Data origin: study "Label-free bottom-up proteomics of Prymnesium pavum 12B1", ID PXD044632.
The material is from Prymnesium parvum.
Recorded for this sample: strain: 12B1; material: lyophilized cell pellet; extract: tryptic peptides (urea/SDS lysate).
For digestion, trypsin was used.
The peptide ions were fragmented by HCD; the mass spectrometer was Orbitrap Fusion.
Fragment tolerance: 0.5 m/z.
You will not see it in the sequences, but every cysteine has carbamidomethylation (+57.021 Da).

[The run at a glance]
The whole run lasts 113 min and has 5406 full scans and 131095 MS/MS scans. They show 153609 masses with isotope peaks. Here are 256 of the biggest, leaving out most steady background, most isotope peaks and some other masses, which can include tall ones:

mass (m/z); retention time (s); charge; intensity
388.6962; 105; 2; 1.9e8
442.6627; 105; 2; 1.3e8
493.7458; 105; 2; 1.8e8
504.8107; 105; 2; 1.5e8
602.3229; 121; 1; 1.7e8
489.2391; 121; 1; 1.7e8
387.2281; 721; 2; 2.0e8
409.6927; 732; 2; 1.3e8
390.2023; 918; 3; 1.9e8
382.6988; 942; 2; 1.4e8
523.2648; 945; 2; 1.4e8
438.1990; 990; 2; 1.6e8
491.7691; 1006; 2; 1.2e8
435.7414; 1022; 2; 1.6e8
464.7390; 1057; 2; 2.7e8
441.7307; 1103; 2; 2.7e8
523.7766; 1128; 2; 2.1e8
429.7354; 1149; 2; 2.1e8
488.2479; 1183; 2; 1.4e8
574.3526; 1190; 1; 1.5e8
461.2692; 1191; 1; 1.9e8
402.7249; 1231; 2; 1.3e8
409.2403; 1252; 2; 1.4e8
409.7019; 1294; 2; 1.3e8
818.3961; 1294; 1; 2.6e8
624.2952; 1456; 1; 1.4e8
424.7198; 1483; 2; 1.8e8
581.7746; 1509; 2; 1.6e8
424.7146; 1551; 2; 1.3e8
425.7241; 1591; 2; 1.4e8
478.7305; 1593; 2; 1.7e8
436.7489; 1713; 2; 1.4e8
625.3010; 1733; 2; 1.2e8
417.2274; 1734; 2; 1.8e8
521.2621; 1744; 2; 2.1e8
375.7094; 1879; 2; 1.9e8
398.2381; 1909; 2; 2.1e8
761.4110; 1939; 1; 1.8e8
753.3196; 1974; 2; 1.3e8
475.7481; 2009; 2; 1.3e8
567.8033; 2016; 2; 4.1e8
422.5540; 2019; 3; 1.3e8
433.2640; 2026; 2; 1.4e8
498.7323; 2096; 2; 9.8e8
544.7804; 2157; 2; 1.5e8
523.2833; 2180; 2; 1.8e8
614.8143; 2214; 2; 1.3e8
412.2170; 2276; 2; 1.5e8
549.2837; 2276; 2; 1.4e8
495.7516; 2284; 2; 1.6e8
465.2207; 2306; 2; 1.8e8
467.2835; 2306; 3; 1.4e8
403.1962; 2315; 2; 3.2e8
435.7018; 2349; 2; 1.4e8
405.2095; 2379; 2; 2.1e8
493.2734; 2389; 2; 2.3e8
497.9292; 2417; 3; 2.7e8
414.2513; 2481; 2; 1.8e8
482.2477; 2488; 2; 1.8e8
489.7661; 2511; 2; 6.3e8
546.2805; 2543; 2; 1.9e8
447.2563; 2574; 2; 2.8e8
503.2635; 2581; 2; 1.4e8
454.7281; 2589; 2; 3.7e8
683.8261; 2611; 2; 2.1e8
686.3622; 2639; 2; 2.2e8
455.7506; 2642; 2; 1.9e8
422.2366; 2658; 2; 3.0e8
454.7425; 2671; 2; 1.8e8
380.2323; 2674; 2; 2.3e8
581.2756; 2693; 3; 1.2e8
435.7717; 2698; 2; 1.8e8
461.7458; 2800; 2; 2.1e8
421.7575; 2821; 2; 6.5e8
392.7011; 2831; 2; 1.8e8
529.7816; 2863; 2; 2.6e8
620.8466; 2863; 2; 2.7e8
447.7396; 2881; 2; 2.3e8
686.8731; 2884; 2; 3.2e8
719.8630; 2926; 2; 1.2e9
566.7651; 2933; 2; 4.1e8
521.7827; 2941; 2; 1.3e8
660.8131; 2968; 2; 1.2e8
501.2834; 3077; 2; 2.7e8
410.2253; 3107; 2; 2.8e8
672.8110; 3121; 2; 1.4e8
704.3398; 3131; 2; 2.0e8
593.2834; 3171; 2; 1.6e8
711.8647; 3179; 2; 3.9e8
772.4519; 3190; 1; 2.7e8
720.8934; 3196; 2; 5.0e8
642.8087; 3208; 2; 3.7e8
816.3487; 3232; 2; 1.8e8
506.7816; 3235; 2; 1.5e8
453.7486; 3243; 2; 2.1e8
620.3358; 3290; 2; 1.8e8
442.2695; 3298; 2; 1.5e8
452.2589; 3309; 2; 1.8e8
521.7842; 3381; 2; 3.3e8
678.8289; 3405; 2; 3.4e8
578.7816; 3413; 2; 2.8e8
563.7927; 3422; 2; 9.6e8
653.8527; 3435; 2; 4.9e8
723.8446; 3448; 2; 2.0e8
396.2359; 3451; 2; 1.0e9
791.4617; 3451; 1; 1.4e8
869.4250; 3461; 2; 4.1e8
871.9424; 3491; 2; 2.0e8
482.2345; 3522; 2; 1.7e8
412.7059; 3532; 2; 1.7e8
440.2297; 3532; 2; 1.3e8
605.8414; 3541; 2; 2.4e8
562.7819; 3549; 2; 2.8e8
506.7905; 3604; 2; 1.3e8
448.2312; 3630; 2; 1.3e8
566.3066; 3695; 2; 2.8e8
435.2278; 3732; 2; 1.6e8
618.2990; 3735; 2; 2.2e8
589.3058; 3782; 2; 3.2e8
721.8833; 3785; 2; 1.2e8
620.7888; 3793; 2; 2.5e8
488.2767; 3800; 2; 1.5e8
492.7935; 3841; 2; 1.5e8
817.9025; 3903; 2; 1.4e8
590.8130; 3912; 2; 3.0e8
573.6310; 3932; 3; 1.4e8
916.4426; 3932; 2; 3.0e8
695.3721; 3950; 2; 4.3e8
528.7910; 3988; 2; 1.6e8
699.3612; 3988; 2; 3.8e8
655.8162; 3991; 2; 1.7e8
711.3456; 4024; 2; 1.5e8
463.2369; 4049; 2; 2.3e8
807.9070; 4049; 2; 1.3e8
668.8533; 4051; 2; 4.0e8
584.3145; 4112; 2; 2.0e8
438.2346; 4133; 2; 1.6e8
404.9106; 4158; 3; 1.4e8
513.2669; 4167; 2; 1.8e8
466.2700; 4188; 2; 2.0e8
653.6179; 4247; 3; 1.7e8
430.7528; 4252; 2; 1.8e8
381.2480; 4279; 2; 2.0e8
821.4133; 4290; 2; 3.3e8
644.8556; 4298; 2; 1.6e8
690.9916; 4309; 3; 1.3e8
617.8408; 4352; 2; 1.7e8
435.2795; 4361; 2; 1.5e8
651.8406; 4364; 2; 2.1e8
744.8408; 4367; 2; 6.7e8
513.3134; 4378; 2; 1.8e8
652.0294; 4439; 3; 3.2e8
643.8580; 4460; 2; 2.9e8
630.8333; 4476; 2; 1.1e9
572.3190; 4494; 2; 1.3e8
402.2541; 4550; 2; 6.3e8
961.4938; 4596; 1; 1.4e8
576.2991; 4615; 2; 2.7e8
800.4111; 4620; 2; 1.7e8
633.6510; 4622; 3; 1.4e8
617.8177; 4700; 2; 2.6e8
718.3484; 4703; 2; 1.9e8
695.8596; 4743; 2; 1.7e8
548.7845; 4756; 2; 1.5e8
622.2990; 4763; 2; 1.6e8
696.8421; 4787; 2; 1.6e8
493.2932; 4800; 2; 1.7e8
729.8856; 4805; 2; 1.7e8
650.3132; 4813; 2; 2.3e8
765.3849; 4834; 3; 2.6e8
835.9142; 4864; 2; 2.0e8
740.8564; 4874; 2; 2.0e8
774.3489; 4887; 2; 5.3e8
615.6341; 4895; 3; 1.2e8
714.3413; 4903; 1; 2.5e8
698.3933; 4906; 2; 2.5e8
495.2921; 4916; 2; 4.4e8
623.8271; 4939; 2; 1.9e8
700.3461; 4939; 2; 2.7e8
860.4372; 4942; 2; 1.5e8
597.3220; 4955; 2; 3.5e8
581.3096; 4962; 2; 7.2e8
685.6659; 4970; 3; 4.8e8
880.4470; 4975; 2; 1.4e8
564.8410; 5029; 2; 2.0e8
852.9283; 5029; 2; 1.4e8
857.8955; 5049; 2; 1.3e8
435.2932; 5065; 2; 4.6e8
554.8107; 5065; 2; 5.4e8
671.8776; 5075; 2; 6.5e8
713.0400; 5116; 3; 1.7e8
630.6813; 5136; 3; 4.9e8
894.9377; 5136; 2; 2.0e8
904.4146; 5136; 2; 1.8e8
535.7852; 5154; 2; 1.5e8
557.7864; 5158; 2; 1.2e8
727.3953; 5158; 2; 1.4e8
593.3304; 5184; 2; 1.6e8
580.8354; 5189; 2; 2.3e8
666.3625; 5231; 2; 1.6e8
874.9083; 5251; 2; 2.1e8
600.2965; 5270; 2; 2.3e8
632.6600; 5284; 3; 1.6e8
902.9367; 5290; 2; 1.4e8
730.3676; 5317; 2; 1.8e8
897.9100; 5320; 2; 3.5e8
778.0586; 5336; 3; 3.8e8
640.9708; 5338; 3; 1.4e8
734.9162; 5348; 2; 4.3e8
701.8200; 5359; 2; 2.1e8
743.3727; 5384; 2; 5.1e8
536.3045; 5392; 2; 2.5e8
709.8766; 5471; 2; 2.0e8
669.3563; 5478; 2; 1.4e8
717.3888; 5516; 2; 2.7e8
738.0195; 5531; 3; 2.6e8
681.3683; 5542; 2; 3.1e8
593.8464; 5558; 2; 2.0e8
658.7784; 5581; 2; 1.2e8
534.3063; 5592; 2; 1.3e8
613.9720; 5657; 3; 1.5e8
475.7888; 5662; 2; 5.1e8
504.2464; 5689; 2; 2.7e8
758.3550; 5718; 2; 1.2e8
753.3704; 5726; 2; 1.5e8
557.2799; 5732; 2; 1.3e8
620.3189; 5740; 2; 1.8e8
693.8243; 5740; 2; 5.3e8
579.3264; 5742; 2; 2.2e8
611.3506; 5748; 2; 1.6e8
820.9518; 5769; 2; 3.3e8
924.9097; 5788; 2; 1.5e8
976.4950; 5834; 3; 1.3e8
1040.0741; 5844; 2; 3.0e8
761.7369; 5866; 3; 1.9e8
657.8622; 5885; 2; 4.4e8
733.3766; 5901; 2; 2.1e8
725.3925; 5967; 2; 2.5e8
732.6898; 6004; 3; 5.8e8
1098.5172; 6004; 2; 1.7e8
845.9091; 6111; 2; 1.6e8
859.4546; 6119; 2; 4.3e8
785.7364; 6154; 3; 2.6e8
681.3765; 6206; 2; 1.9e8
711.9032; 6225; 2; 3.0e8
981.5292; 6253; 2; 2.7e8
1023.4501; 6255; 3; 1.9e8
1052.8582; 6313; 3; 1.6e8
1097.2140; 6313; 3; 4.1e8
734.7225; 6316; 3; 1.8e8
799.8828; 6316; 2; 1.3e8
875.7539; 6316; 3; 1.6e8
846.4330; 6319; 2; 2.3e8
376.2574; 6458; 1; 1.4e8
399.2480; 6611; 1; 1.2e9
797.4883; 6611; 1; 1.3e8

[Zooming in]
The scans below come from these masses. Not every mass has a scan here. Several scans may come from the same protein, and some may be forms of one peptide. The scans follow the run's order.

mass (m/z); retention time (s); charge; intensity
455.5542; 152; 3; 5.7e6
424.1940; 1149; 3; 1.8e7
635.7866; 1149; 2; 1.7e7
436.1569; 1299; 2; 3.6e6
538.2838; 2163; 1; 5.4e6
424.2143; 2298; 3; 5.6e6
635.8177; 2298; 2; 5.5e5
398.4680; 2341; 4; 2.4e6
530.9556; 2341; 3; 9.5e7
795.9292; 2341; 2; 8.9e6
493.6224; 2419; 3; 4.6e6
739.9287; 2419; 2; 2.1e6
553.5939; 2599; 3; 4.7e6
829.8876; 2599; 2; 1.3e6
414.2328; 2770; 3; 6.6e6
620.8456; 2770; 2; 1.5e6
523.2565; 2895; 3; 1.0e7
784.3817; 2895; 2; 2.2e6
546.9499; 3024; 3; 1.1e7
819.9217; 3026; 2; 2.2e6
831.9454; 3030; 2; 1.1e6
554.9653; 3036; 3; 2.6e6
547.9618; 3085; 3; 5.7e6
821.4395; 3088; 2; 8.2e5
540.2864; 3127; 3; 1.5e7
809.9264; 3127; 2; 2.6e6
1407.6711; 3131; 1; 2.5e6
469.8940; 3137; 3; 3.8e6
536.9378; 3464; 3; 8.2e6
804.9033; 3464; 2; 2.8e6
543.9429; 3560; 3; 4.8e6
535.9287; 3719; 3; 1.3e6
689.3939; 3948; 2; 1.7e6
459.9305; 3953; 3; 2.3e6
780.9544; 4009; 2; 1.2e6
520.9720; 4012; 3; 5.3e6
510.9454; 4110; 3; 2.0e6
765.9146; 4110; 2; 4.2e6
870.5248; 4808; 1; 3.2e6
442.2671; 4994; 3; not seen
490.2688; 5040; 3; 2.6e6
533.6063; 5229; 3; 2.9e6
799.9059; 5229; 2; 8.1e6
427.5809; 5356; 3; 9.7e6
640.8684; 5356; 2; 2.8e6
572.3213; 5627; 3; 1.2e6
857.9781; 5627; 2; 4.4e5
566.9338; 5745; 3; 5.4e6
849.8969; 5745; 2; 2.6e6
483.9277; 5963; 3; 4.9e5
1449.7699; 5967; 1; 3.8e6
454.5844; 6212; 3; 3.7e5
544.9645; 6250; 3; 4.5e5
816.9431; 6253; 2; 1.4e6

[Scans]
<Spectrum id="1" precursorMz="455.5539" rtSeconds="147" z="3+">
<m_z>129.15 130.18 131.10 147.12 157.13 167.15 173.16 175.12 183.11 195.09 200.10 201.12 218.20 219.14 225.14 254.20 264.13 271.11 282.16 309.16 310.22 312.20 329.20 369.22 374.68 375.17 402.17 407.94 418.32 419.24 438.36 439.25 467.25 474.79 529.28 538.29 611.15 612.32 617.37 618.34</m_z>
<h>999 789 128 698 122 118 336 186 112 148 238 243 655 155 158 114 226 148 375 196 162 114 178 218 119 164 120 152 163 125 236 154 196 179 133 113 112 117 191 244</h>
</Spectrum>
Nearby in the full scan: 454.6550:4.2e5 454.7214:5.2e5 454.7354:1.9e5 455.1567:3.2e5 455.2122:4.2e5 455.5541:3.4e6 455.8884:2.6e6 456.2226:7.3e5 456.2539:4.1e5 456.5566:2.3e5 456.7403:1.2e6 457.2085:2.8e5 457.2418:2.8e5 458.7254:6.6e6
Candidates:
1. GVMLESMEAELR (90%)
Labelled peaks: 129.15 a2; 309.16 b6^2+ or y5^2+; 617.37 y5 or b6; 175.12 y1; 474.79 b9^2+; 418.32 y7^2+; 157.13 b2; 374.68 y6^2+ or b7^2+

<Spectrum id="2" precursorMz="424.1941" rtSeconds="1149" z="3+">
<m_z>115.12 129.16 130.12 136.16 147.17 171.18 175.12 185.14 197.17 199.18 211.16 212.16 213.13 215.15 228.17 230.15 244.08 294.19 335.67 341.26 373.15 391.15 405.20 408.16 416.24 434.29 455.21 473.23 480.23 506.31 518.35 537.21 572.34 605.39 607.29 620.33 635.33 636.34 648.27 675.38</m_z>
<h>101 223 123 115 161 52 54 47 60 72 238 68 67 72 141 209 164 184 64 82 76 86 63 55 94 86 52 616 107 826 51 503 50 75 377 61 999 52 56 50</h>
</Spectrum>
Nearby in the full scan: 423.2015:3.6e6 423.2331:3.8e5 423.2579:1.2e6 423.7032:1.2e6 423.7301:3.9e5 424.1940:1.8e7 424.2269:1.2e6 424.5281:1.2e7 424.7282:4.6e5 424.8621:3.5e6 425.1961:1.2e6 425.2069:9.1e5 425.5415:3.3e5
Candidates:
1. ARYDEVGGEM(+15.99)K (99%)
Labelled peaks: 635.33 b5; 506.31 b4; 537.21 y5; 211.16 b2-17; 129.16 y1-18; 294.19 y2; 147.17 y1; 228.17 b2; 136.16 Imm-Y; 480.23 y4; 391.15 b3; 373.15 b3-18; 405.20 y3-18

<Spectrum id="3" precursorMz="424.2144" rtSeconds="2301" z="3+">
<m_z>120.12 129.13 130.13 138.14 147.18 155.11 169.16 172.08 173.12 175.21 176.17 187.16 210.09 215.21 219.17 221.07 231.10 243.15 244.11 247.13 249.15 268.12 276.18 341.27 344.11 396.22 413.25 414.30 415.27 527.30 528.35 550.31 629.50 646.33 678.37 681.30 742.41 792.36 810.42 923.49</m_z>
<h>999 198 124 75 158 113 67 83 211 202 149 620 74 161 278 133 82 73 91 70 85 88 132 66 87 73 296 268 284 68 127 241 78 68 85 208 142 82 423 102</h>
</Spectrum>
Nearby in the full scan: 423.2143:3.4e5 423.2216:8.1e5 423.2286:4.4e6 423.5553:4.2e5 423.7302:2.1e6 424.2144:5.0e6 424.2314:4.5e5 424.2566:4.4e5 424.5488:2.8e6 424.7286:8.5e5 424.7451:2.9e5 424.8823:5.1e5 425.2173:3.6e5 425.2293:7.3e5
Candidates:
1. VFTIEMHHTR (99%)
Labelled peaks: 120.12 Imm-F; 810.42 y6; 413.25 y3; 219.17 a2; 550.31 y4; 681.30 y5; 175.21 y1; 276.18 y2; 923.49 y7; 792.36 y6-18; 396.22 y3-17; 247.13 b2; 341.27 y5^2+

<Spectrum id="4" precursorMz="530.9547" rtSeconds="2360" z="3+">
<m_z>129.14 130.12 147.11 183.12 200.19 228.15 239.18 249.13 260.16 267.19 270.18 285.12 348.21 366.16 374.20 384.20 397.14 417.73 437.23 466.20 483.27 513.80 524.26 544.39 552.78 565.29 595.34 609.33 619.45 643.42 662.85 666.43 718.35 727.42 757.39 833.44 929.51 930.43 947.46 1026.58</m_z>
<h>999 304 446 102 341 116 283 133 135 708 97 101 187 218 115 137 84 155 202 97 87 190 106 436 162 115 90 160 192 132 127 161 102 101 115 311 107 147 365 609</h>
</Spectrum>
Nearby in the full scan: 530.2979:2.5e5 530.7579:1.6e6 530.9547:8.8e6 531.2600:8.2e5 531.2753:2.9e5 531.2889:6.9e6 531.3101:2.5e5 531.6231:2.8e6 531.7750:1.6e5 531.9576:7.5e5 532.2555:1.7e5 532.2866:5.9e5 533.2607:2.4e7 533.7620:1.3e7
Candidates:
1. HEVAKPGDNVGLNIK (99%)
Labelled peaks: 129.14 y1-18; 267.19 b2; 1026.58 y10; 147.11 y1; 544.39 y5; 239.18 a2; 366.16 b3; 437.23 b4; 513.80 y10^2+; 348.21 b3-18; 552.78 b11^2+; 666.43 b13^2+; 609.33 b12^2+; 417.73 b8^2+; 930.43 b9-18; 260.16 y2; 249.13 b2-18; 643.42 y6; 662.85 y13^2+; 374.20 y3; 565.29 b5; 757.39 y7; 929.51 y9; 524.26 b10^2+; 727.42 y14^2+; 466.20 b9-17^2+ or b9-18^2+

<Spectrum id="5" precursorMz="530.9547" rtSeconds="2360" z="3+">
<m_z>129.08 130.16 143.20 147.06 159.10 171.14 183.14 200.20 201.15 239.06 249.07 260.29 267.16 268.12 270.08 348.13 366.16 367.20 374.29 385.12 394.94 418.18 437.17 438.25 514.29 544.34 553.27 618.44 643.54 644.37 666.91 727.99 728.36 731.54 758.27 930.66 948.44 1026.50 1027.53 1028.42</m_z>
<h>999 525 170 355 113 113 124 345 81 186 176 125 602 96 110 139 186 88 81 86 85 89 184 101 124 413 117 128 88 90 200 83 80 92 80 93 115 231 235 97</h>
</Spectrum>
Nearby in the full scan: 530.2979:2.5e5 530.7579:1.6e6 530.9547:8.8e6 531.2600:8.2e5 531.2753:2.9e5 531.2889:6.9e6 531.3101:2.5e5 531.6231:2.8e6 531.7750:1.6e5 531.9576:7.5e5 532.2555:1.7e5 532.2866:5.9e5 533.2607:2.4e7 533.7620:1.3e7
The same precursor as scan 4 and at about the same time. The peaks in common include that scan's b8^2+, b11^2+, y1, y2, y3, y5, y6 and y10.
Candidates:
1. HEVAKPGDNVGLNIK (99%)
Labelled peaks: 129.08 y1-18; 267.16 b2; 544.34 y5; 147.06 y1; 1026.50 y10; 239.06 a2; 366.16 b3; 437.17 b4; 249.07 b2-18; 348.13 b3-18; 260.29 y2; 553.27 b11^2+; 948.44 b9; 644.37 b6-18; 418.18 b8^2+; 643.54 y6; 374.29 y3

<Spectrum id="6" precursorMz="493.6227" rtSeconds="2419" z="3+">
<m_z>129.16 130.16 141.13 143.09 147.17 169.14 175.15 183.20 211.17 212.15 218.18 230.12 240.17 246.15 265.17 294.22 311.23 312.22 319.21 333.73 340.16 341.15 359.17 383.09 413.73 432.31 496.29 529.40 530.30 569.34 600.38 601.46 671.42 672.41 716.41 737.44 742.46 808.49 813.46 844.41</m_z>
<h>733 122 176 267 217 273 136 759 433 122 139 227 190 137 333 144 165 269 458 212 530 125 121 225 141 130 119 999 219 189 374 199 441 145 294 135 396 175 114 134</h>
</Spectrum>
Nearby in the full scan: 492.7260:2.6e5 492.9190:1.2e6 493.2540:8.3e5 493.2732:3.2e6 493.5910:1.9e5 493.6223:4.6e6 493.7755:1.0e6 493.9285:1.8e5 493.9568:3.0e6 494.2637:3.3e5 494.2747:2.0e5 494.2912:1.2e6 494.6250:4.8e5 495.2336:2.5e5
Candidates:
1. TKPIEPAAAAPITAK (99%)
Labelled peaks: 529.40 y5; 129.16 y1-18; 319.21 y3; 671.42 y7; 742.46 y8; 600.38 y6; 265.17 y5^2+; 230.12 b2; 530.30 y5 13C; 147.17 y1; 333.73 b6^2+; 569.34 b5; 808.49 b8; 672.41 y7 13C; 218.18 y2; 737.44 b7; 432.31 y4; 813.46 y9

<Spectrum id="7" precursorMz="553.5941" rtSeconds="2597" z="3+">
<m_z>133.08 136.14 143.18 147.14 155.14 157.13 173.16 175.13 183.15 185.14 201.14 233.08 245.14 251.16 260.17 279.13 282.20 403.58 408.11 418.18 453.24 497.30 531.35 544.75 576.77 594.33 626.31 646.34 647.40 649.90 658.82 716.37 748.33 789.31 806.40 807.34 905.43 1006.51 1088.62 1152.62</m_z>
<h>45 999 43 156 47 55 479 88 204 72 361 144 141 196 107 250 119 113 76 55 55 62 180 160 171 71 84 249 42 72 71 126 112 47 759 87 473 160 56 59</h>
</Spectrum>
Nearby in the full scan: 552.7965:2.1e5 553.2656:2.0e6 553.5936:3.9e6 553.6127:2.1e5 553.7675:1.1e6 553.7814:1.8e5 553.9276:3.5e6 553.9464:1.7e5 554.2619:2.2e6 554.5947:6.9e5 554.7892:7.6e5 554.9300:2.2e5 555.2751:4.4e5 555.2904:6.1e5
Candidates:
1. YDEVGGEM(+15.99)KNM(+15.99)LIK (90%)
Labelled peaks: 136.14 Imm-Y; 279.13 b2; 251.16 a2; 576.77 y10^2+; 147.14 y1; 260.17 y2; 626.31 y11^2+; 408.11 b3; 1152.62 y10; 418.18 y11^3+

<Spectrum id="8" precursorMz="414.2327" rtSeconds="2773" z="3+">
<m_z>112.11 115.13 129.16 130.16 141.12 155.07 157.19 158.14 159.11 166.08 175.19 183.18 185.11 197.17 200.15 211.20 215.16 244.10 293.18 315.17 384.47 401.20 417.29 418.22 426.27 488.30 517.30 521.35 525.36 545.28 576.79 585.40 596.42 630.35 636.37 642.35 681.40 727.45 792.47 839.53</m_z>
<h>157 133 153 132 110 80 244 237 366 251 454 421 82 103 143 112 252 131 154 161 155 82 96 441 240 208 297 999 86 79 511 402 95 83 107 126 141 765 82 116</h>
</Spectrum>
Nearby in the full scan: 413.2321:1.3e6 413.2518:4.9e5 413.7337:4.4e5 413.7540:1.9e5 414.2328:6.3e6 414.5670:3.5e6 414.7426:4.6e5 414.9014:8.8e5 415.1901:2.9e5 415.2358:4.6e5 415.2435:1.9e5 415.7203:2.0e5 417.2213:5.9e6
Candidates:
1. AQGTRPLVGWR (99%)
Labelled peaks: 521.35 y9^2+; 727.45 y6; 175.19 y1; 418.22 y3; 585.40 y10^2+; 159.11 Imm-W; 517.30 y4; 157.19 y1-18; 200.15 b2; 630.35 y5; 401.20 y3-17

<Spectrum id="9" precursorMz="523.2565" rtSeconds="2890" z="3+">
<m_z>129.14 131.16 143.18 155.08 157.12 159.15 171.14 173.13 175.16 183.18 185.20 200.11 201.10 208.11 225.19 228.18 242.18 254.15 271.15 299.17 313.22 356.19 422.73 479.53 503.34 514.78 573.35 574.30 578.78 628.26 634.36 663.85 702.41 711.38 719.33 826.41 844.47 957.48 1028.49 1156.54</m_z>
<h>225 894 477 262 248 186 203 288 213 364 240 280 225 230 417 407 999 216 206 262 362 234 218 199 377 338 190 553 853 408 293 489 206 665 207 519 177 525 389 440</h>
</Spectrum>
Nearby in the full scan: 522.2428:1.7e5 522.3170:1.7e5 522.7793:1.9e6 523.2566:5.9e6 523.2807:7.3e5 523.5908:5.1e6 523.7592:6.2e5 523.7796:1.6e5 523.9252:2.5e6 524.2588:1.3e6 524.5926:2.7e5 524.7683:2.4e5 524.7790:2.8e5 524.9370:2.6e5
Candidates:
1. LQAVGAAMDHAAQER (99%)
Labelled peaks: 242.18 b2; 578.78 y11^2+; 711.38 y6; 574.30 y5; 957.48 y8; 826.41 y7; 663.85 y13^2+; 1156.54 y11; 225.19 b2-17; 628.26 y12^2+; 1028.49 y9; 503.34 y4; 313.22 b3; 514.78 y9^2+; 157.12 y1-18 or b3^2+; 356.19 y6^2+; 175.16 y1; 719.33 y14-17^2+ or y14-18^2+; 479.53 y8^2+

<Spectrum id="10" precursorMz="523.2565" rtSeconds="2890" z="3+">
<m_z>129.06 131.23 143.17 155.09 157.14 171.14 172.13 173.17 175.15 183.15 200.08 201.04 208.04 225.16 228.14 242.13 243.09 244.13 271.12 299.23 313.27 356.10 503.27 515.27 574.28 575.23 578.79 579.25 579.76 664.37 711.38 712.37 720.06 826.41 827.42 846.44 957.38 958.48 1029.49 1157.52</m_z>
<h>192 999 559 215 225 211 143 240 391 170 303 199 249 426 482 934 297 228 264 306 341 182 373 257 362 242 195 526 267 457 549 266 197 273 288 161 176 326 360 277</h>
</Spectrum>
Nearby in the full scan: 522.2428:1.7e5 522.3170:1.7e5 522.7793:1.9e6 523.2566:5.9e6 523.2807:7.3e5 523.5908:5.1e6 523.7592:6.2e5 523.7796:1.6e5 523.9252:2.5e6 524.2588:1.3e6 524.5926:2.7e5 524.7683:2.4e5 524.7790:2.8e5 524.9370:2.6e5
The same precursor as scan 9 and at about the same time. The peaks in common include that scan's y1, y4, y5, y6, y6^2+, y7, y8 and y11^2+.
Candidates:
1. LQAVGAAMDHAAQER (99%)
Labelled peaks: 242.13 b2; 711.38 y6; 579.25 y11^2+; 225.16 b2-17; 175.15 y1; 503.27 y4; 574.28 y5; 313.27 b3; 826.41 y7; 712.37 y6 13C; 157.14 y1-18 or b3^2+; 356.10 y6^2+; 957.38 y8

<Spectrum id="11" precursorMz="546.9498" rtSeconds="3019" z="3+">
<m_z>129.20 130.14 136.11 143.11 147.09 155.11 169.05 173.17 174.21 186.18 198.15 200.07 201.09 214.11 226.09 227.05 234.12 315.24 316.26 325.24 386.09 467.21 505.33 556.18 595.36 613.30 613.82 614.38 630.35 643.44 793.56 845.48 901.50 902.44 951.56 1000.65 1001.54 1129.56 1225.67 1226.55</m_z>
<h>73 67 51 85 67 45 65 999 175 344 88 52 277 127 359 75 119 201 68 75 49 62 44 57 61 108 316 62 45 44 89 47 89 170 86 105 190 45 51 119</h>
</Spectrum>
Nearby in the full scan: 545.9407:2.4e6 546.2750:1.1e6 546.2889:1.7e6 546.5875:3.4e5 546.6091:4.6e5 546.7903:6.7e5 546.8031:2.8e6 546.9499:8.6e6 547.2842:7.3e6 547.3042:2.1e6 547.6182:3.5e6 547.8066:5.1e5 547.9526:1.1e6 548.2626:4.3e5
Candidates:
1. TVNVPQVGSDHTGLSK (99%)
Labelled peaks: 173.17 a2; 201.09 b2; 315.24 b3; 234.12 y2; 613.30 y12^2+; 1000.65 y10; 901.50 y9; 129.20 y1-18; 147.09 y1; 1225.67 y12; 505.33 y5

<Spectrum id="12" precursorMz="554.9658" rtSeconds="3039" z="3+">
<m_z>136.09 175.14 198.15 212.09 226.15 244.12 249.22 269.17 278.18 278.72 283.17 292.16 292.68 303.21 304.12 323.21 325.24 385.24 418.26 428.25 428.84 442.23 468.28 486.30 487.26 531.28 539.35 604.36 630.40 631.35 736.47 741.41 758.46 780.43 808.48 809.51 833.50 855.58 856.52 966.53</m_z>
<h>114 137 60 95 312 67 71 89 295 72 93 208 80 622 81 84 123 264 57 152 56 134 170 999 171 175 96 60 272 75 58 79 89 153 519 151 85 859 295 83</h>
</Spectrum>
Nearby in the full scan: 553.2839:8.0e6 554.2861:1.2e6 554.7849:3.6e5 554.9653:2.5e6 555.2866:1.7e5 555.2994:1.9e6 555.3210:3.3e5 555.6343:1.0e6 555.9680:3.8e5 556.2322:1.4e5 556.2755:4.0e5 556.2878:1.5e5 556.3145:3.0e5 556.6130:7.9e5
Candidates:
1. RIDTPPQPQVIDQR (99%)
Labelled peaks: 486.30 b4; 855.58 y7; 303.21 y2; 808.48 b7; 856.52 y7 13C; 630.40 y5; 385.24 b3; 292.16 b5^2+; 531.28 y4; 487.26 b4 13C; 468.28 b4-18; 428.25 y7^2+; 809.51 b7 13C; 175.14 y1; 136.09 b2^2+; 758.46 y6; 966.53 y8-17; 741.41 y6-17; 631.35 y5 13C; 244.12 b4^2+; 418.26 y3

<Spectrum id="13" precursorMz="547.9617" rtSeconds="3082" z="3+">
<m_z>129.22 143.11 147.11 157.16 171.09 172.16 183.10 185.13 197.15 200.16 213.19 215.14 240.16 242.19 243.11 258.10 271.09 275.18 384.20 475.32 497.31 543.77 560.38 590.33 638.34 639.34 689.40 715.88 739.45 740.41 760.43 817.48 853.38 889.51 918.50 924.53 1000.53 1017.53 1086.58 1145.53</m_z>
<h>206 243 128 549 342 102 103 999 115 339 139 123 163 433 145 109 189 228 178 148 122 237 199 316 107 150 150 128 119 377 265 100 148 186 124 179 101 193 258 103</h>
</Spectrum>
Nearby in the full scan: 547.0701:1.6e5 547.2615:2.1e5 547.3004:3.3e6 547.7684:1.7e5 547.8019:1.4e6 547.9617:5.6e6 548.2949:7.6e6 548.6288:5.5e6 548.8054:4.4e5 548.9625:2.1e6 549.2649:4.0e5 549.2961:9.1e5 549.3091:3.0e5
Candidates:
1. LAAQIQQEAVDAEKK (99%)
Labelled peaks: 185.13 b2; 157.16 a2; 590.33 y5; 760.43 y7; 275.18 y2; 1017.53 y9; 889.51 y8; 384.20 b4; 689.40 y6; 475.32 y4; 147.11 y1; 497.31 b5; 739.45 b14-18^2+; 258.10 y2-17; 1145.53 y10; 1000.53 y9-17

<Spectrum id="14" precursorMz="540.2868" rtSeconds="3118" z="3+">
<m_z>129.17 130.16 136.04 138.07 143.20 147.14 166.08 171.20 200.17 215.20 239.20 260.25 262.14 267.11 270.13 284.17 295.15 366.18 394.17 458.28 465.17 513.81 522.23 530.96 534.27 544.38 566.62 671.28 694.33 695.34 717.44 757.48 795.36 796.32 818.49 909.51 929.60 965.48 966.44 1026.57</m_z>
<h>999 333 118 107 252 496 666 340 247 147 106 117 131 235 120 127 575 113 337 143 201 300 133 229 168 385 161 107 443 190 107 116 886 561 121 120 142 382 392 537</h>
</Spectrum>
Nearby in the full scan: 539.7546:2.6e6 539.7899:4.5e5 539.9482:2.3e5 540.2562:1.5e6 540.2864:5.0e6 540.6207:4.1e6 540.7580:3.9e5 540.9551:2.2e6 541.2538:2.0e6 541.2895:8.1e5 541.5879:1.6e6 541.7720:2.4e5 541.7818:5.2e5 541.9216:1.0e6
Compared with scan 4, this peptide measures about 28.00 Da heavier. Recurring here: scan 4's y1, y2, y5, y7, y9, y10 and y10^2+. Shifted by that mass, divided by the ion's charge: that scan's b2 to 295.15, b3 to 394.17, b11^2+ to 566.62.
Candidates:
1. (+27.99)-HEVAKPGDNVGLNIK (85%)
Labelled peaks: 129.17 y1-18; 166.08 b1; 295.15 b2; 1026.57 y10; 147.14 y1; 544.38 y5; 394.17 b3; 513.81 y10^2+; 267.11 a2; 465.17 b4 or y9^2+; 534.27 precursor-18^3+; 566.62 b11^2+; 929.60 y9; 260.25 y2; 757.48 y7; 366.18 a3; 138.07 a1; 671.28 b13-18^2+

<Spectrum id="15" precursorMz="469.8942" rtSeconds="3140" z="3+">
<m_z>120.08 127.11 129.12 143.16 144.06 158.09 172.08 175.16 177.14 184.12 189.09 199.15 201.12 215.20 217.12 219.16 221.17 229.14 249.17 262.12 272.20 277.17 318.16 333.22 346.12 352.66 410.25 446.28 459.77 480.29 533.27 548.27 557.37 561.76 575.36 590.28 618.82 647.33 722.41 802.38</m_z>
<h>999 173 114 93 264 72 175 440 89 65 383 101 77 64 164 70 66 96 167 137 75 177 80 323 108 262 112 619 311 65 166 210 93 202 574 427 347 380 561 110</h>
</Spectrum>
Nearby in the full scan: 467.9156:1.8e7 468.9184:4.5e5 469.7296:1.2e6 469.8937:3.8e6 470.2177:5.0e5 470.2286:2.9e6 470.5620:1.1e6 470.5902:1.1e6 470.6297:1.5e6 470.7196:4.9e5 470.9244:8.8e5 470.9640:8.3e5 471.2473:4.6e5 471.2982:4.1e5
Candidates:
1. GGGGGGFVDRPFER (99%)
Labelled peaks: 120.08 Imm-F; 175.16 y1; 590.28 y10^2+; 647.33 y12^2+; 618.82 y11^2+; 459.77 y7^2+; 144.06 a3; 352.66 b9^2+ or y5^2+; 548.27 y4; 561.76 y9^2+; 172.08 b3; 533.27 y8^2+; 410.25 y6^2+; 802.38 y6-17; 229.14 b4; 201.12 a4; 158.09 y1-17

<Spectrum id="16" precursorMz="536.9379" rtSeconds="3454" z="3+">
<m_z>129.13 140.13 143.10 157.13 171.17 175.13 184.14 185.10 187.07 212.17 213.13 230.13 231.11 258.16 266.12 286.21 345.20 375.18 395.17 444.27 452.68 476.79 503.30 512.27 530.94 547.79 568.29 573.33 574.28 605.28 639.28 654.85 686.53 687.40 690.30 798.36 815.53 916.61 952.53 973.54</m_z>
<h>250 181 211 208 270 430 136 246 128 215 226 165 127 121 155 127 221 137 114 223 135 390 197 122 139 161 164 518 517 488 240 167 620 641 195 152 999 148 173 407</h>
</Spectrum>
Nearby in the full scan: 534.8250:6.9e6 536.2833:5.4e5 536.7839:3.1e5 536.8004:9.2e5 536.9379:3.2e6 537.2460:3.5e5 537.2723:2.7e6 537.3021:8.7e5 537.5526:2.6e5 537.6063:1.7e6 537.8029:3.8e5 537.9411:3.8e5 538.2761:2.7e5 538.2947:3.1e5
Candidates:
1. QTAVDAAHQLAQAER (99%)
Labelled peaks: 815.53 y7; 687.40 y6; 574.28 y5; 605.28 y11^2+; 175.13 y1; 476.79 y8^2+; 639.28 b7-18; 213.13 b2-17; 212.17 b2-18; 157.13 y1-18; 503.30 y4; 690.30 y13^2+; 952.53 y8; 654.85 y12^2+; 230.13 b2; 568.29 b6-18; 547.79 y10^2+; 530.94 precursor-18^3+; 375.18 y3; 286.21 y2-18; 512.27 y9^2+; 258.16 b5^2+

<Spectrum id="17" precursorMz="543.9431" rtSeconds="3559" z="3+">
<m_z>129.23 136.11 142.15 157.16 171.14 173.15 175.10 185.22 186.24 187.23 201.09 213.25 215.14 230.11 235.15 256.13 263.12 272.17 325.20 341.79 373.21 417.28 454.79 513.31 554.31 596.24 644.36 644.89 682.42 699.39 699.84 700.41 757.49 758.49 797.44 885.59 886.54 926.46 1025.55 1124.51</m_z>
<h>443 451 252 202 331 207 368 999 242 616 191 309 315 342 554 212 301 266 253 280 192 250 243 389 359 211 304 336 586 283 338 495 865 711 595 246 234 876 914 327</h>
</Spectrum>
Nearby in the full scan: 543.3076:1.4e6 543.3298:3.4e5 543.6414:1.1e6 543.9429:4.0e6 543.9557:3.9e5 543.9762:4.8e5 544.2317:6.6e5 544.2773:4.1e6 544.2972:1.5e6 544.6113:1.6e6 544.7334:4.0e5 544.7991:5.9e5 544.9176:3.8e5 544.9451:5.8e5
Candidates:
1. LTQYVVEDGAHLER (99%)
Labelled peaks: 1025.55 y9; 926.46 y8; 187.23 a2; 797.44 y7; 682.42 y6; 136.11 Imm-Y; 513.31 y9^2+; 175.10 y1; 554.31 y4; 1124.51 y10; 215.14 b2; 644.36 y11^2+; 699.39 y12-18^2+; 341.79 y6^2+; 325.20 b3-18; 417.28 y3; 454.79 y8-18^2+; 157.16 y1-18

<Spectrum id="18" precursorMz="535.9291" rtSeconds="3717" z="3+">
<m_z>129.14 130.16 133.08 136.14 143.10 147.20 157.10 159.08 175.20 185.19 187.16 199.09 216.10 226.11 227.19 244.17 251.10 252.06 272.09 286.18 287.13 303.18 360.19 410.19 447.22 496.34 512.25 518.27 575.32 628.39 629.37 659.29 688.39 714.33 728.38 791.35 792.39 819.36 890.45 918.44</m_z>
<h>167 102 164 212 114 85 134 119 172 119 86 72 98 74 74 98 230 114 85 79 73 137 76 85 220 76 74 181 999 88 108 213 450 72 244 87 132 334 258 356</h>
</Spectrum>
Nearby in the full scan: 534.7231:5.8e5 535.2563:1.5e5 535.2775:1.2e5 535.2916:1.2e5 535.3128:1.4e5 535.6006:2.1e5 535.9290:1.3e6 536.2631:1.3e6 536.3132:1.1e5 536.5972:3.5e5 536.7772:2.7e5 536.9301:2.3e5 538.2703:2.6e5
Candidates:
1. ERPEFCVLGASANR (99%)
Labelled peaks: 575.32 y6; 688.39 y7; 918.44 b7; 819.36 b6; 447.22 y4; 659.29 b5 or b12^2+; 518.27 y5; 175.20 y1; 157.10 y1-18; 791.35 a6; 272.09 y2-17; 410.19 b6^2+; 286.18 b2; 360.19 y3; 512.25 b4

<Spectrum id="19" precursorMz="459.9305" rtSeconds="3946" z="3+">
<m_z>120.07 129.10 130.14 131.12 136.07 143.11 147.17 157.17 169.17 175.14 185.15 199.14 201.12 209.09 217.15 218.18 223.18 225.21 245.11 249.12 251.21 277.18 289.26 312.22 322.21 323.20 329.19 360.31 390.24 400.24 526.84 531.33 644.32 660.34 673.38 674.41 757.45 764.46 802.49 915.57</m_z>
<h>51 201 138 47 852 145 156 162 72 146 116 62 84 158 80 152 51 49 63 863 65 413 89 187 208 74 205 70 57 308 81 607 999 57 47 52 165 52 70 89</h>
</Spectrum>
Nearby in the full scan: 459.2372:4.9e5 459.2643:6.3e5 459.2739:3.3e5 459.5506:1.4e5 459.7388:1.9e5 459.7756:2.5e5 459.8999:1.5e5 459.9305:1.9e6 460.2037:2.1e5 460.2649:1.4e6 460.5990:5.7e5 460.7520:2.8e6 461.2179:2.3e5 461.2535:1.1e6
Candidates:
1. AAIAHLQAELAAAK (90%)
Labelled peaks: 129.10 y1-18; 147.17 y1; 218.18 y2; 143.11 b2; 289.26 y3; 201.12 y2-17; 360.31 y4; 673.38 y7

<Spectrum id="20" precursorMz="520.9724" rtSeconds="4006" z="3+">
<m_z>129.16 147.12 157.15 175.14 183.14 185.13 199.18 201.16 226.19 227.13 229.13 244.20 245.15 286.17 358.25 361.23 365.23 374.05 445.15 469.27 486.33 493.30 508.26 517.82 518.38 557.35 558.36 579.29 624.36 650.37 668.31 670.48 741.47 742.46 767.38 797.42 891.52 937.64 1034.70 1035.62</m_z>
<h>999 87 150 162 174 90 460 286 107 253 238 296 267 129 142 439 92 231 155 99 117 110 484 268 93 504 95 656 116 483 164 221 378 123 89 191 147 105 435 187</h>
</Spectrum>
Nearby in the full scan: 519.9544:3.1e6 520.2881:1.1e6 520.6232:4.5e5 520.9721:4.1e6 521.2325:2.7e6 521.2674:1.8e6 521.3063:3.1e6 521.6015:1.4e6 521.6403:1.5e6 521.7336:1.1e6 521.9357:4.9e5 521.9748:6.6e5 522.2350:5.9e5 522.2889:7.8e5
Candidates:
1. LDGLKPPVALAQNPK (99%)
Labelled peaks: 129.16 y1-18; 557.35 y5; 650.37 b13-18^2+; 361.23 b7^2+; 1034.70 y10; 741.47 y7; 244.20 y2; 201.16 a2; 517.82 y10^2+; 227.13 y2-17; 229.13 b2; 670.48 y6; 1035.62 y10 13C; 445.15 y13^3+; 891.52 b9; 358.25 y3; 286.17 b3; 742.46 y7 13C; 486.33 y4; 624.36 b6; 226.19 y2-18; 937.64 y9; 469.27 y9^2+ or y4-17; 558.36 y5 13C; 147.12 y1

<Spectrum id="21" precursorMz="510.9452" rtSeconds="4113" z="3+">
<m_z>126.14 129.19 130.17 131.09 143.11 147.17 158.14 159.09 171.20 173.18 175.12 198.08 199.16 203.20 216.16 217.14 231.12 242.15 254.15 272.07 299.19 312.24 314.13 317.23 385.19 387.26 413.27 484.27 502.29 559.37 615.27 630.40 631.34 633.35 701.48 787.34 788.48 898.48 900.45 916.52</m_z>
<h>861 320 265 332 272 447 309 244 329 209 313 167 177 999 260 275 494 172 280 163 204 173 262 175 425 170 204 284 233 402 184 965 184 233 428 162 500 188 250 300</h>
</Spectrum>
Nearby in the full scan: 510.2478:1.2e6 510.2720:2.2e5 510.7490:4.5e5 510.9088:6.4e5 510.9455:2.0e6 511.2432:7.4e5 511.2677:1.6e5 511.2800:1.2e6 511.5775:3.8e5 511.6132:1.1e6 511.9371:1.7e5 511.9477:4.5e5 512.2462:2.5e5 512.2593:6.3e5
Candidates:
1. MVVTAIGASAANQAVK (99%)
Labelled peaks: 203.20 a2; 630.40 y6; 788.48 y8; 231.12 b2; 147.17 y1; 701.48 y7; 559.37 y5; 129.19 y1-18; 916.52 y10; 484.27 b5-18; 216.16 b4^2+; 502.29 b5; 413.27 b4-18; 898.48 y10-18; 615.27 b6; 631.34 y6 13C; 317.23 y3; 312.24 b3-18

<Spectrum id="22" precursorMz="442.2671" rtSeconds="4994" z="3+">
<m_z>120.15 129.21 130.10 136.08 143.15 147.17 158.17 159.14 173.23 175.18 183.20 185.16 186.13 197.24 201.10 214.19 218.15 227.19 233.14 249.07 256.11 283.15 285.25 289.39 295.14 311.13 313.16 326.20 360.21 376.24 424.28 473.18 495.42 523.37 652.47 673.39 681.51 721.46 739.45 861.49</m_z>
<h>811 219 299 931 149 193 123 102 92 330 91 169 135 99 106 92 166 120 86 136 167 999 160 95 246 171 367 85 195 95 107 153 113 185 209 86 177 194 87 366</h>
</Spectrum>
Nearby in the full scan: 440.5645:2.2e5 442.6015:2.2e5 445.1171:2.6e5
Candidates:
1. GRVPLESILAAAK (99%)
Labelled peaks: 313.16 b3; 130.10 y1-17; 295.14 b3-18; 652.47 b6; 360.21 y4; 147.17 y1; 523.37 b5; 218.15 y2; 285.25 a3; 473.18 y5; 201.10 y2-17; 214.19 b2; 739.45 b7; 673.39 y7

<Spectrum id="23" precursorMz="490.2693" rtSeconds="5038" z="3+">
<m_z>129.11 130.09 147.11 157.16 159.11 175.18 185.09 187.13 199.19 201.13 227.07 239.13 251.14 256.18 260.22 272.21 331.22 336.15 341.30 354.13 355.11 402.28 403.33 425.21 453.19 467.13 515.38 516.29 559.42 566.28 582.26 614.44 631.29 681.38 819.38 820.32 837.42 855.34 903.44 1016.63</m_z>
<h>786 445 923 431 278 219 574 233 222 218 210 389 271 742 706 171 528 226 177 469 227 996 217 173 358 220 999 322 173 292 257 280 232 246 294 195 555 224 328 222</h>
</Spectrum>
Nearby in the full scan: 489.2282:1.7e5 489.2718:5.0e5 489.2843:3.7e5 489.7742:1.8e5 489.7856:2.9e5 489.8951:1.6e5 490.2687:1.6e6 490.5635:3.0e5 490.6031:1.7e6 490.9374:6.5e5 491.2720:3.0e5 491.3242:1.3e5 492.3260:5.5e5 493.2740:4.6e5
Candidates:
1. VDTHIDSSVLAALK (99%)
Labelled peaks: 515.38 y5; 402.28 y4; 147.11 y1; 129.11 y1-18; 260.22 y2; 837.42 b8-18; 331.22 y3; 453.19 b4; 903.44 y9; 516.29 y5 13C; 566.28 b5; 614.44 y6; 681.38 b6; 187.13 a2; 855.34 b8; 1016.63 y10; 403.33 y4 13C; 227.07 b4^2+; 341.30 b6^2+; 425.21 a4

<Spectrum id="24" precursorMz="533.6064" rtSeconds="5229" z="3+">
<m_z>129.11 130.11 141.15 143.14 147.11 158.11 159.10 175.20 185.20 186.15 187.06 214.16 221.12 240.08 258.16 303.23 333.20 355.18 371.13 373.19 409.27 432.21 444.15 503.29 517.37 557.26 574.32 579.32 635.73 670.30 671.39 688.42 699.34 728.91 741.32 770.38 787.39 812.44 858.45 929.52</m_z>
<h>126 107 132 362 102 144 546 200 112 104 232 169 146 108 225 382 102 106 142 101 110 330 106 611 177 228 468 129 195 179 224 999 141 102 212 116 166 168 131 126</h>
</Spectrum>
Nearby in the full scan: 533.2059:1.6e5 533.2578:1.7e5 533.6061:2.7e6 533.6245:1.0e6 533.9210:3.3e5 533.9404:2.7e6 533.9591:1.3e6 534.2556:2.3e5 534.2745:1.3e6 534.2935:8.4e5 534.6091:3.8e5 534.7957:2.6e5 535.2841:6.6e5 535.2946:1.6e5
Candidates:
1. ADEQLLAAVNAAEQR (99%)
Labelled peaks: 688.42 y6; 503.29 y4; 159.10 a2; 574.32 y5; 303.23 y2; 432.21 y3; 187.06 b2; 557.26 b5; 741.32 b7; 175.20 y1; 670.30 b6; 812.44 b8; 787.39 y7; 158.11 y1-17; 371.13 b7^2+; 858.45 y8; 929.52 y9; 770.38 y7-17; 444.15 b4

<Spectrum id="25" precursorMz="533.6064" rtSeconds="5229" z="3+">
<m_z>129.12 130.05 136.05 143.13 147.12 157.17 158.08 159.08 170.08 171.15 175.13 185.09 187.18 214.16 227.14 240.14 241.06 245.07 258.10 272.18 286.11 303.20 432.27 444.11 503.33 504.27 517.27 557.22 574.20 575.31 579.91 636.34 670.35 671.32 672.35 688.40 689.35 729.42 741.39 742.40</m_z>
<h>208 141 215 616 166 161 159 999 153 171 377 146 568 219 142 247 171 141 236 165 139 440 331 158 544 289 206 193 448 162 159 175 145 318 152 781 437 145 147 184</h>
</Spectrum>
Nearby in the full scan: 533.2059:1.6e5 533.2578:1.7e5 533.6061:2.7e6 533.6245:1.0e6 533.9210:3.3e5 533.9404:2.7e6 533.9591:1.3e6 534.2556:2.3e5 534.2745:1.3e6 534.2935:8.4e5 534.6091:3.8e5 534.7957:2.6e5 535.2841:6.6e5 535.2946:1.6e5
Same precursor as scan 24 and at about the same time. Shared peaks include that scan's b6, b7, y1, y2, y3, y4, y5 and y6.
Candidates:
1. ADEQLLAAVNAAEQR (99%)
Labelled peaks: 159.08 a2; 688.40 y6; 187.18 b2; 503.33 y4; 574.20 y5; 303.20 y2; 689.35 y6 13C; 175.13 y1; 432.27 y3; 671.32 y6-17; 557.22 b5; 575.31 y5 13C; 157.17 y1-18; 444.11 b4; 672.35 y6-17 13C; 741.39 b7; 670.35 b6

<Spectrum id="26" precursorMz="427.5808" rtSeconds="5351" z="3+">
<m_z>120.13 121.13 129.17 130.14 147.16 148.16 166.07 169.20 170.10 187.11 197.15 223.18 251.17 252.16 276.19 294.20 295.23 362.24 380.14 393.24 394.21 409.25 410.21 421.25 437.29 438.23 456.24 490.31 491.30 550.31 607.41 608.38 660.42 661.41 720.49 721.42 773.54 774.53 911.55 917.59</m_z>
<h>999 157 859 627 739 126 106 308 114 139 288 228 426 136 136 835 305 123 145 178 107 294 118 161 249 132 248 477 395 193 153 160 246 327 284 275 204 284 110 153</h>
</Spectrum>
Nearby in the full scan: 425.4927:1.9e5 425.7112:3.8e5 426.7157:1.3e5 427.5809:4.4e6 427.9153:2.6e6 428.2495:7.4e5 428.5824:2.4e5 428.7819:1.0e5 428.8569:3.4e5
Candidates:
1. AGELHLGLPVFK (99%)
Labelled peaks: 120.13 Imm-F; 129.17 b2 or y1-18; 294.20 y2; 147.16 y1; 490.31 y4; 197.15 y3^2+; 456.24 y8^2+; 660.42 y6; 773.54 y7; 393.24 y3; 276.19 y2-18

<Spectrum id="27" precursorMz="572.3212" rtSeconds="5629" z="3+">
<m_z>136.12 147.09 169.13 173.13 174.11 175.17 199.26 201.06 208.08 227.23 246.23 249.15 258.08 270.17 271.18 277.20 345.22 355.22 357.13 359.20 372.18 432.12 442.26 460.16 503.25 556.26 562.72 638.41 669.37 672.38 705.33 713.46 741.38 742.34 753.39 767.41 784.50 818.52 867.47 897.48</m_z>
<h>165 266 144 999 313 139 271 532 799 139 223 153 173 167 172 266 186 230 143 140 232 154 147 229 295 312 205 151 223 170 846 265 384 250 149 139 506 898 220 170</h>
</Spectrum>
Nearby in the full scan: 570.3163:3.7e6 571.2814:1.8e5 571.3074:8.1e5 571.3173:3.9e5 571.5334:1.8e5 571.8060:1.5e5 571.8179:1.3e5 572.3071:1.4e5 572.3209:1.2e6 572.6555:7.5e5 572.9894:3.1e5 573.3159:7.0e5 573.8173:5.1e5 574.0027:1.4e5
Candidates:
1. DIKLENALLSDTGVVK (99%)
Labelled peaks: 173.13 y3^2+; 818.52 y8; 705.33 y7; 201.06 a2; 784.50 b7; 503.25 y5; 147.09 y1; 713.46 b6; 246.23 y2; 345.22 y3; 897.48 b8; 442.26 a4; 357.13 b3; 767.41 b7-17

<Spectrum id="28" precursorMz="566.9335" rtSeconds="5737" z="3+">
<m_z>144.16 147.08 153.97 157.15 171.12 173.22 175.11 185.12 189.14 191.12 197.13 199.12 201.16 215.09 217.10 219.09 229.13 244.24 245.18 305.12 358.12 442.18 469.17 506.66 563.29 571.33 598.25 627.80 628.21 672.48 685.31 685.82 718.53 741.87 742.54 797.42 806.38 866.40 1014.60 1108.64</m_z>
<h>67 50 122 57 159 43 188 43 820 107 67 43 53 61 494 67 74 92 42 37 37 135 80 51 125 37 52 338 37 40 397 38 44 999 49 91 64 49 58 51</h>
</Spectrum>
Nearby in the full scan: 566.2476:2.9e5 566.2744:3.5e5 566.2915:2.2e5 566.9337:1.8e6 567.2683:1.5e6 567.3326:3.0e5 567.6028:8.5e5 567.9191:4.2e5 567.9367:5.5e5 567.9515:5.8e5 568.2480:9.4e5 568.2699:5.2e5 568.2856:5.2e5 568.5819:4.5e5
Candidates:
1. SELDELEREEFFR (99%)
Labelled peaks: 741.87 y11^2+; 189.14 a2; 217.10 b2; 685.31 y10^2+; 627.80 y9^2+; 175.11 y1; 442.18 y6^2+; 563.29 y8^2+; 797.42 y12-18^2+; 469.17 y3; 806.38 y12^2+; 157.15 y1-18; 598.25 y4; 506.66 y7^2+; 866.40 y6-17; 199.12 b2-18; 305.12 y2-17

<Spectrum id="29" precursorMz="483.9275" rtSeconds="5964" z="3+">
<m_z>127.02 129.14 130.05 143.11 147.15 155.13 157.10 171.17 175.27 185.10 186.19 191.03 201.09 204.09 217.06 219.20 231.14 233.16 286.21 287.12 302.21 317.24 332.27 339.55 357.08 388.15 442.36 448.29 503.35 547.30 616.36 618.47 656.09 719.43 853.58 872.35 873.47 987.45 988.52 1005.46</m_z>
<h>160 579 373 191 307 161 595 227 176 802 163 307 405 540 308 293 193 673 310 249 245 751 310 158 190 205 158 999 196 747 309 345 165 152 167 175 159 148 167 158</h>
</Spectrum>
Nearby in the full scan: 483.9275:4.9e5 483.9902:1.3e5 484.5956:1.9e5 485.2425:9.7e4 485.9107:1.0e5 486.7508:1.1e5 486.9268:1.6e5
Candidates:
1. IAFLDGNTAVMLGK (99%)
Labelled peaks: 448.29 y4; 185.10 b2; 317.24 y3; 547.30 y5; 157.10 a2; 129.14 y1-18; 204.09 y2; 618.47 y6; 332.27 b3; 147.15 y1; 503.35 y10^2+; 988.52 y10-17; 1005.46 y10; 719.43 y7

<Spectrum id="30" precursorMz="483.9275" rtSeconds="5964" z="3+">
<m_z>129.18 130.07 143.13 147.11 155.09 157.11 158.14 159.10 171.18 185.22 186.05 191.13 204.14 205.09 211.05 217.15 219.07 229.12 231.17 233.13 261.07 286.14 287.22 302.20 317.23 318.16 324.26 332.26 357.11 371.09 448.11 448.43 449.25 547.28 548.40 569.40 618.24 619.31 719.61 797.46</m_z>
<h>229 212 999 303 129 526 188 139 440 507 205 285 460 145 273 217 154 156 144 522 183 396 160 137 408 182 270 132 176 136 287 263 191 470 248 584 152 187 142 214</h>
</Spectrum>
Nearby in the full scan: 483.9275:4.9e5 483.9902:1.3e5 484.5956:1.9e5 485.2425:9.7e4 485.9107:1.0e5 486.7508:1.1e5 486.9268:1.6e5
Same precursor as scan 29 and at about the same time. Recurring here: scan 29's b2, b3, y1, y2, y3, y5 and y6.
Candidates:
1. IAFLDGNTAVMLGK (99%)
Labelled peaks: 157.11 a2; 185.22 b2; 547.28 y5; 204.14 y2; 317.23 y3; 147.11 y1; 129.18 y1-18; 618.24 y6; 332.26 b3

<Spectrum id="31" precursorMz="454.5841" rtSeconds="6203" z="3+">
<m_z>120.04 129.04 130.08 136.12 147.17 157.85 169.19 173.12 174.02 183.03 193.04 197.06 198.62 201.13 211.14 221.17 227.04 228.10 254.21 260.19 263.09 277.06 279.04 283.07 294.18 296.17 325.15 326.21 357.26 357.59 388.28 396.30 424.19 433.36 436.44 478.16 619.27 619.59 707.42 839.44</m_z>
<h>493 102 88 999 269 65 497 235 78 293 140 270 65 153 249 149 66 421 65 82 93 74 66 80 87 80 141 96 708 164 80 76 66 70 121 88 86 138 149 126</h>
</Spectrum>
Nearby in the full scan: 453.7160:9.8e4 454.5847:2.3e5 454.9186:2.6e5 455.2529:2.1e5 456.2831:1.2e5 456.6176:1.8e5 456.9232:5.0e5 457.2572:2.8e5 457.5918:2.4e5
Candidates:
1. LNPVVGYFDPLK (99%)
Labelled peaks: 136.12 Imm-Y; 357.26 y3; 120.04 Imm-F; 228.10 b2; 147.17 y1; 211.14 b2-17; 325.15 b3; 839.44 y7; 129.04 y1-18; 619.27 y5; 260.19 y2; 396.30 a4; 424.19 b4

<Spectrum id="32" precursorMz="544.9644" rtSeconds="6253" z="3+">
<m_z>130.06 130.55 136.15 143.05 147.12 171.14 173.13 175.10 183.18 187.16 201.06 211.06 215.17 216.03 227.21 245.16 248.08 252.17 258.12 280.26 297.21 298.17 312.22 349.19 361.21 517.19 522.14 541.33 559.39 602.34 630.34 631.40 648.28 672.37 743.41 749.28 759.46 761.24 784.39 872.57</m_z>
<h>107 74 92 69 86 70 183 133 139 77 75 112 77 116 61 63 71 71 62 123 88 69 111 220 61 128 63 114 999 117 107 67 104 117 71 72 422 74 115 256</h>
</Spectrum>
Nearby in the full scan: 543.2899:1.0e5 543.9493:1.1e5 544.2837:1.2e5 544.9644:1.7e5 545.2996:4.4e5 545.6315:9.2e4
Candidates:
1. NTVSDMIISIPITTK (99%)
Labelled peaks: 559.39 y5; 759.46 y7; 872.57 y8; 349.19 y3; 175.10 y3^2+; 517.19 b5; 280.26 y5^2+; 672.37 y6; 216.03 b2; 541.33 y5-18; 130.06 y1-17; 630.34 b6-18; 648.28 b6; 297.21 b3-18; 147.12 y1; 761.24 b7; 248.08 y2; 743.41 b7-18

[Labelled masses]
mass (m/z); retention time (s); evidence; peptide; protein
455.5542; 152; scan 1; GVMLESMEAELR; ATPase F1/V1/A1 complex alpha/beta subunit nucleotide-binding domain-containing protein (A0AB34INF8)
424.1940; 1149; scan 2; ARYDEVGGEM(+15.99)K; Tr-type G domain-containing protein (A0AB34JRC3)
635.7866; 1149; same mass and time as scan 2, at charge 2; ARYDEVGGEM(+15.99)K; Tr-type G domain-containing protein (A0AB34JRC3)
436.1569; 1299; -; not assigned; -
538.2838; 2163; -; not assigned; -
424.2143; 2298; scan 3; VFTIEMHHTR; Tr-type G domain-containing protein (A0AB34JRC3)
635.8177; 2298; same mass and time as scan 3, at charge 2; VFTIEMHHTR; Tr-type G domain-containing protein (A0AB34JRC3)
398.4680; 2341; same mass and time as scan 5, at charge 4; HEVAKPGDNVGLNIK; Tr-type G domain-containing protein (A0AB34JRC3)
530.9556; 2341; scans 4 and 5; HEVAKPGDNVGLNIK; Tr-type G domain-containing protein (A0AB34JRC3)
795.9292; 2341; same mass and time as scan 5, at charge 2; HEVAKPGDNVGLNIK; Tr-type G domain-containing protein (A0AB34JRC3)
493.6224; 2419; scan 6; TKPIEPAAAAPITAK; Uncharacterized protein (A0AB34IQU1)
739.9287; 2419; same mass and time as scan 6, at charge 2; TKPIEPAAAAPITAK; Uncharacterized protein (A0AB34IQU1)
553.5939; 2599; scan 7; YDEVGGEM(+15.99)KNM(+15.99)LIK; Tr-type G domain-containing protein (A0AB34JRC3)
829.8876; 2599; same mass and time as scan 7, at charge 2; YDEVGGEM(+15.99)KNM(+15.99)LIK; Tr-type G domain-containing protein (A0AB34JRC3)
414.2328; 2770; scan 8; AQGTRPLVGWR; AMP-dependent synthetase/ligase domain-containing protein (A0AB34JMP8)
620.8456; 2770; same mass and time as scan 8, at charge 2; AQGTRPLVGWR; AMP-dependent synthetase/ligase domain-containing protein (A0AB34JMP8)
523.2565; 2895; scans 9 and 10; LQAVGAAMDHAAQER; Uncharacterized protein (A0AB34IVK8)
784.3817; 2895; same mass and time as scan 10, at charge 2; LQAVGAAMDHAAQER; Uncharacterized protein (A0AB34IVK8)
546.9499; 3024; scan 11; TVNVPQVGSDHTGLSK; V-type proton ATPase subunit D (A0AB34IR72)
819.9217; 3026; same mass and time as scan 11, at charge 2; TVNVPQVGSDHTGLSK; V-type proton ATPase subunit D (A0AB34IR72)
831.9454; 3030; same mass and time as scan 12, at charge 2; RIDTPPQPQVIDQR; Uncharacterized protein (A0AB34IVK8)
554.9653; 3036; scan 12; RIDTPPQPQVIDQR; Uncharacterized protein (A0AB34IVK8)
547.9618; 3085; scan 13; LAAQIQQEAVDAEKK; Uncharacterized protein (A0AB34IVK8)
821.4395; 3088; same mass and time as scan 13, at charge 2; LAAQIQQEAVDAEKK; Uncharacterized protein (A0AB34IVK8)
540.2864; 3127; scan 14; (+27.99)-HEVAKPGDNVGLNIK; Tr-type G domain-containing protein (A0AB34JRC3)
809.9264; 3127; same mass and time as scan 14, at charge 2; (+27.99)-HEVAKPGDNVGLNIK; Tr-type G domain-containing protein (A0AB34JRC3)
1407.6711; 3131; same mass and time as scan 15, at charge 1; GGGGGGFVDRPFER; Uncharacterized protein (A0AB34IQU1)
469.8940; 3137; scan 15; GGGGGGFVDRPFER; Uncharacterized protein (A0AB34IQU1)
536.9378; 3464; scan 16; QTAVDAAHQLAQAER; Uncharacterized protein (A0AB34IVK8)
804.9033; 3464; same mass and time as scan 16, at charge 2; QTAVDAAHQLAQAER; Uncharacterized protein (A0AB34IVK8)
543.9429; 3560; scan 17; LTQYVVEDGAHLER; Acetyl-CoA carboxylase (A0AB34K683)
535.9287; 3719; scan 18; ERPEFCVLGASANR; Uncharacterized protein (A0AB34IF34)
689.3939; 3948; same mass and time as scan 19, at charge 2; AAIAHLQAELAAAK; Uncharacterized protein (A0AB34IVK8)
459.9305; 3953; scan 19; AAIAHLQAELAAAK; Uncharacterized protein (A0AB34IVK8)
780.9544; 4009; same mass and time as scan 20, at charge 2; LDGLKPPVALAQNPK; Cytidyltransferase-like domain-containing protein (A0AB34IRM1)
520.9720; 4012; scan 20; LDGLKPPVALAQNPK; Cytidyltransferase-like domain-containing protein (A0AB34IRM1)
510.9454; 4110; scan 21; MVVTAIGASAANQAVK; DNA/RNA-binding protein Alba-like domain-containing protein (A0AB34J9Y3)
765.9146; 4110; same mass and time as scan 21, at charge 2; MVVTAIGASAANQAVK; DNA/RNA-binding protein Alba-like domain-containing protein (A0AB34J9Y3)
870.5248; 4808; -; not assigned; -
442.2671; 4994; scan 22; GRVPLESILAAAK; CobW C-terminal domain-containing protein (A0AB34IUB9)
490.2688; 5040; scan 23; VDTHIDSSVLAALK; Acetyl-CoA carboxylase (A0AB34K683)
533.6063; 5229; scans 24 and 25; ADEQLLAAVNAAEQR; Uncharacterized protein (A0AB34IVK8)
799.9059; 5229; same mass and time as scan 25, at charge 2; ADEQLLAAVNAAEQR; Uncharacterized protein (A0AB34IVK8)
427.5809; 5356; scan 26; AGELHLGLPVFK; Succinate--CoA ligase [ADP-forming] subunit alpha, mitochondrial (A0AB34J7W1)
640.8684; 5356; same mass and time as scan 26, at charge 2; AGELHLGLPVFK; Succinate--CoA ligase [ADP-forming] subunit alpha, mitochondrial (A0AB34J7W1)
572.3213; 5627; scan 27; DIKLENALLSDTGVVK; non-specific serine/threonine protein kinase (A0AB34JUI1)
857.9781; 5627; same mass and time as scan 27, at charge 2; DIKLENALLSDTGVVK; non-specific serine/threonine protein kinase (A0AB34JUI1)
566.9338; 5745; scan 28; SELDELEREEFFR; V-type proton ATPase subunit D (A0AB34IR72)
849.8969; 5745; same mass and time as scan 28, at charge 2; SELDELEREEFFR; V-type proton ATPase subunit D (A0AB34IR72)
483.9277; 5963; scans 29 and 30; IAFLDGNTAVMLGK; Tr-type G domain-containing protein (A0AB34JRC3)
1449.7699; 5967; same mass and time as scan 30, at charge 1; IAFLDGNTAVMLGK; Tr-type G domain-containing protein (A0AB34JRC3)
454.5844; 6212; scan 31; LNPVVGYFDPLK; Chloroplast light harvesting protein (A0AB34JIF1)
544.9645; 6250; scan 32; NTVSDMIISIPITTK; Calx-beta domain-containing protein (A0AB34JHG7)
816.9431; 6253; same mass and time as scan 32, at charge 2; NTVSDMIISIPITTK; Calx-beta domain-containing protein (A0AB34JHG7)

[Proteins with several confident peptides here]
- Scans 2, 3, 4, 5, 7, 14, 29 and 30: 5 peptides of Tr-type G domain-containing protein (AB1Y20_019518, A0AB34JRC3). These scans cover residues 175-190, 309-333 and 445-458 of its 478 residues.
- Scans 6 and 15: 2 peptides of Uncharacterized protein (AB1Y20_008353, A0AB34IQU1). These scans cover residues 199-212 and 282-296 of its 331 residues.
- Scans 9, 10, 12, 13, 16, 19, 24 and 25: 6 peptides of Uncharacterized protein (AB1Y20_007492, A0AB34IVK8). These scans cover residues 208-221, 309-322, 358-372, 575-589, 601-615 and 621-635 of its 916 residues.
- Scans 11 and 28: 2 peptides of V-type proton ATPase subunit D (AB1Y20_008742, A0AB34IR72). These scans cover residues 112-127 and 190-202 of its 251 residues.
- Scans 17 and 23: 2 peptides of Acetyl-CoA carboxylase (AB1Y20_000719, A0AB34K683). These scans cover residues 662-675 and 944-957 of its 2154 residues.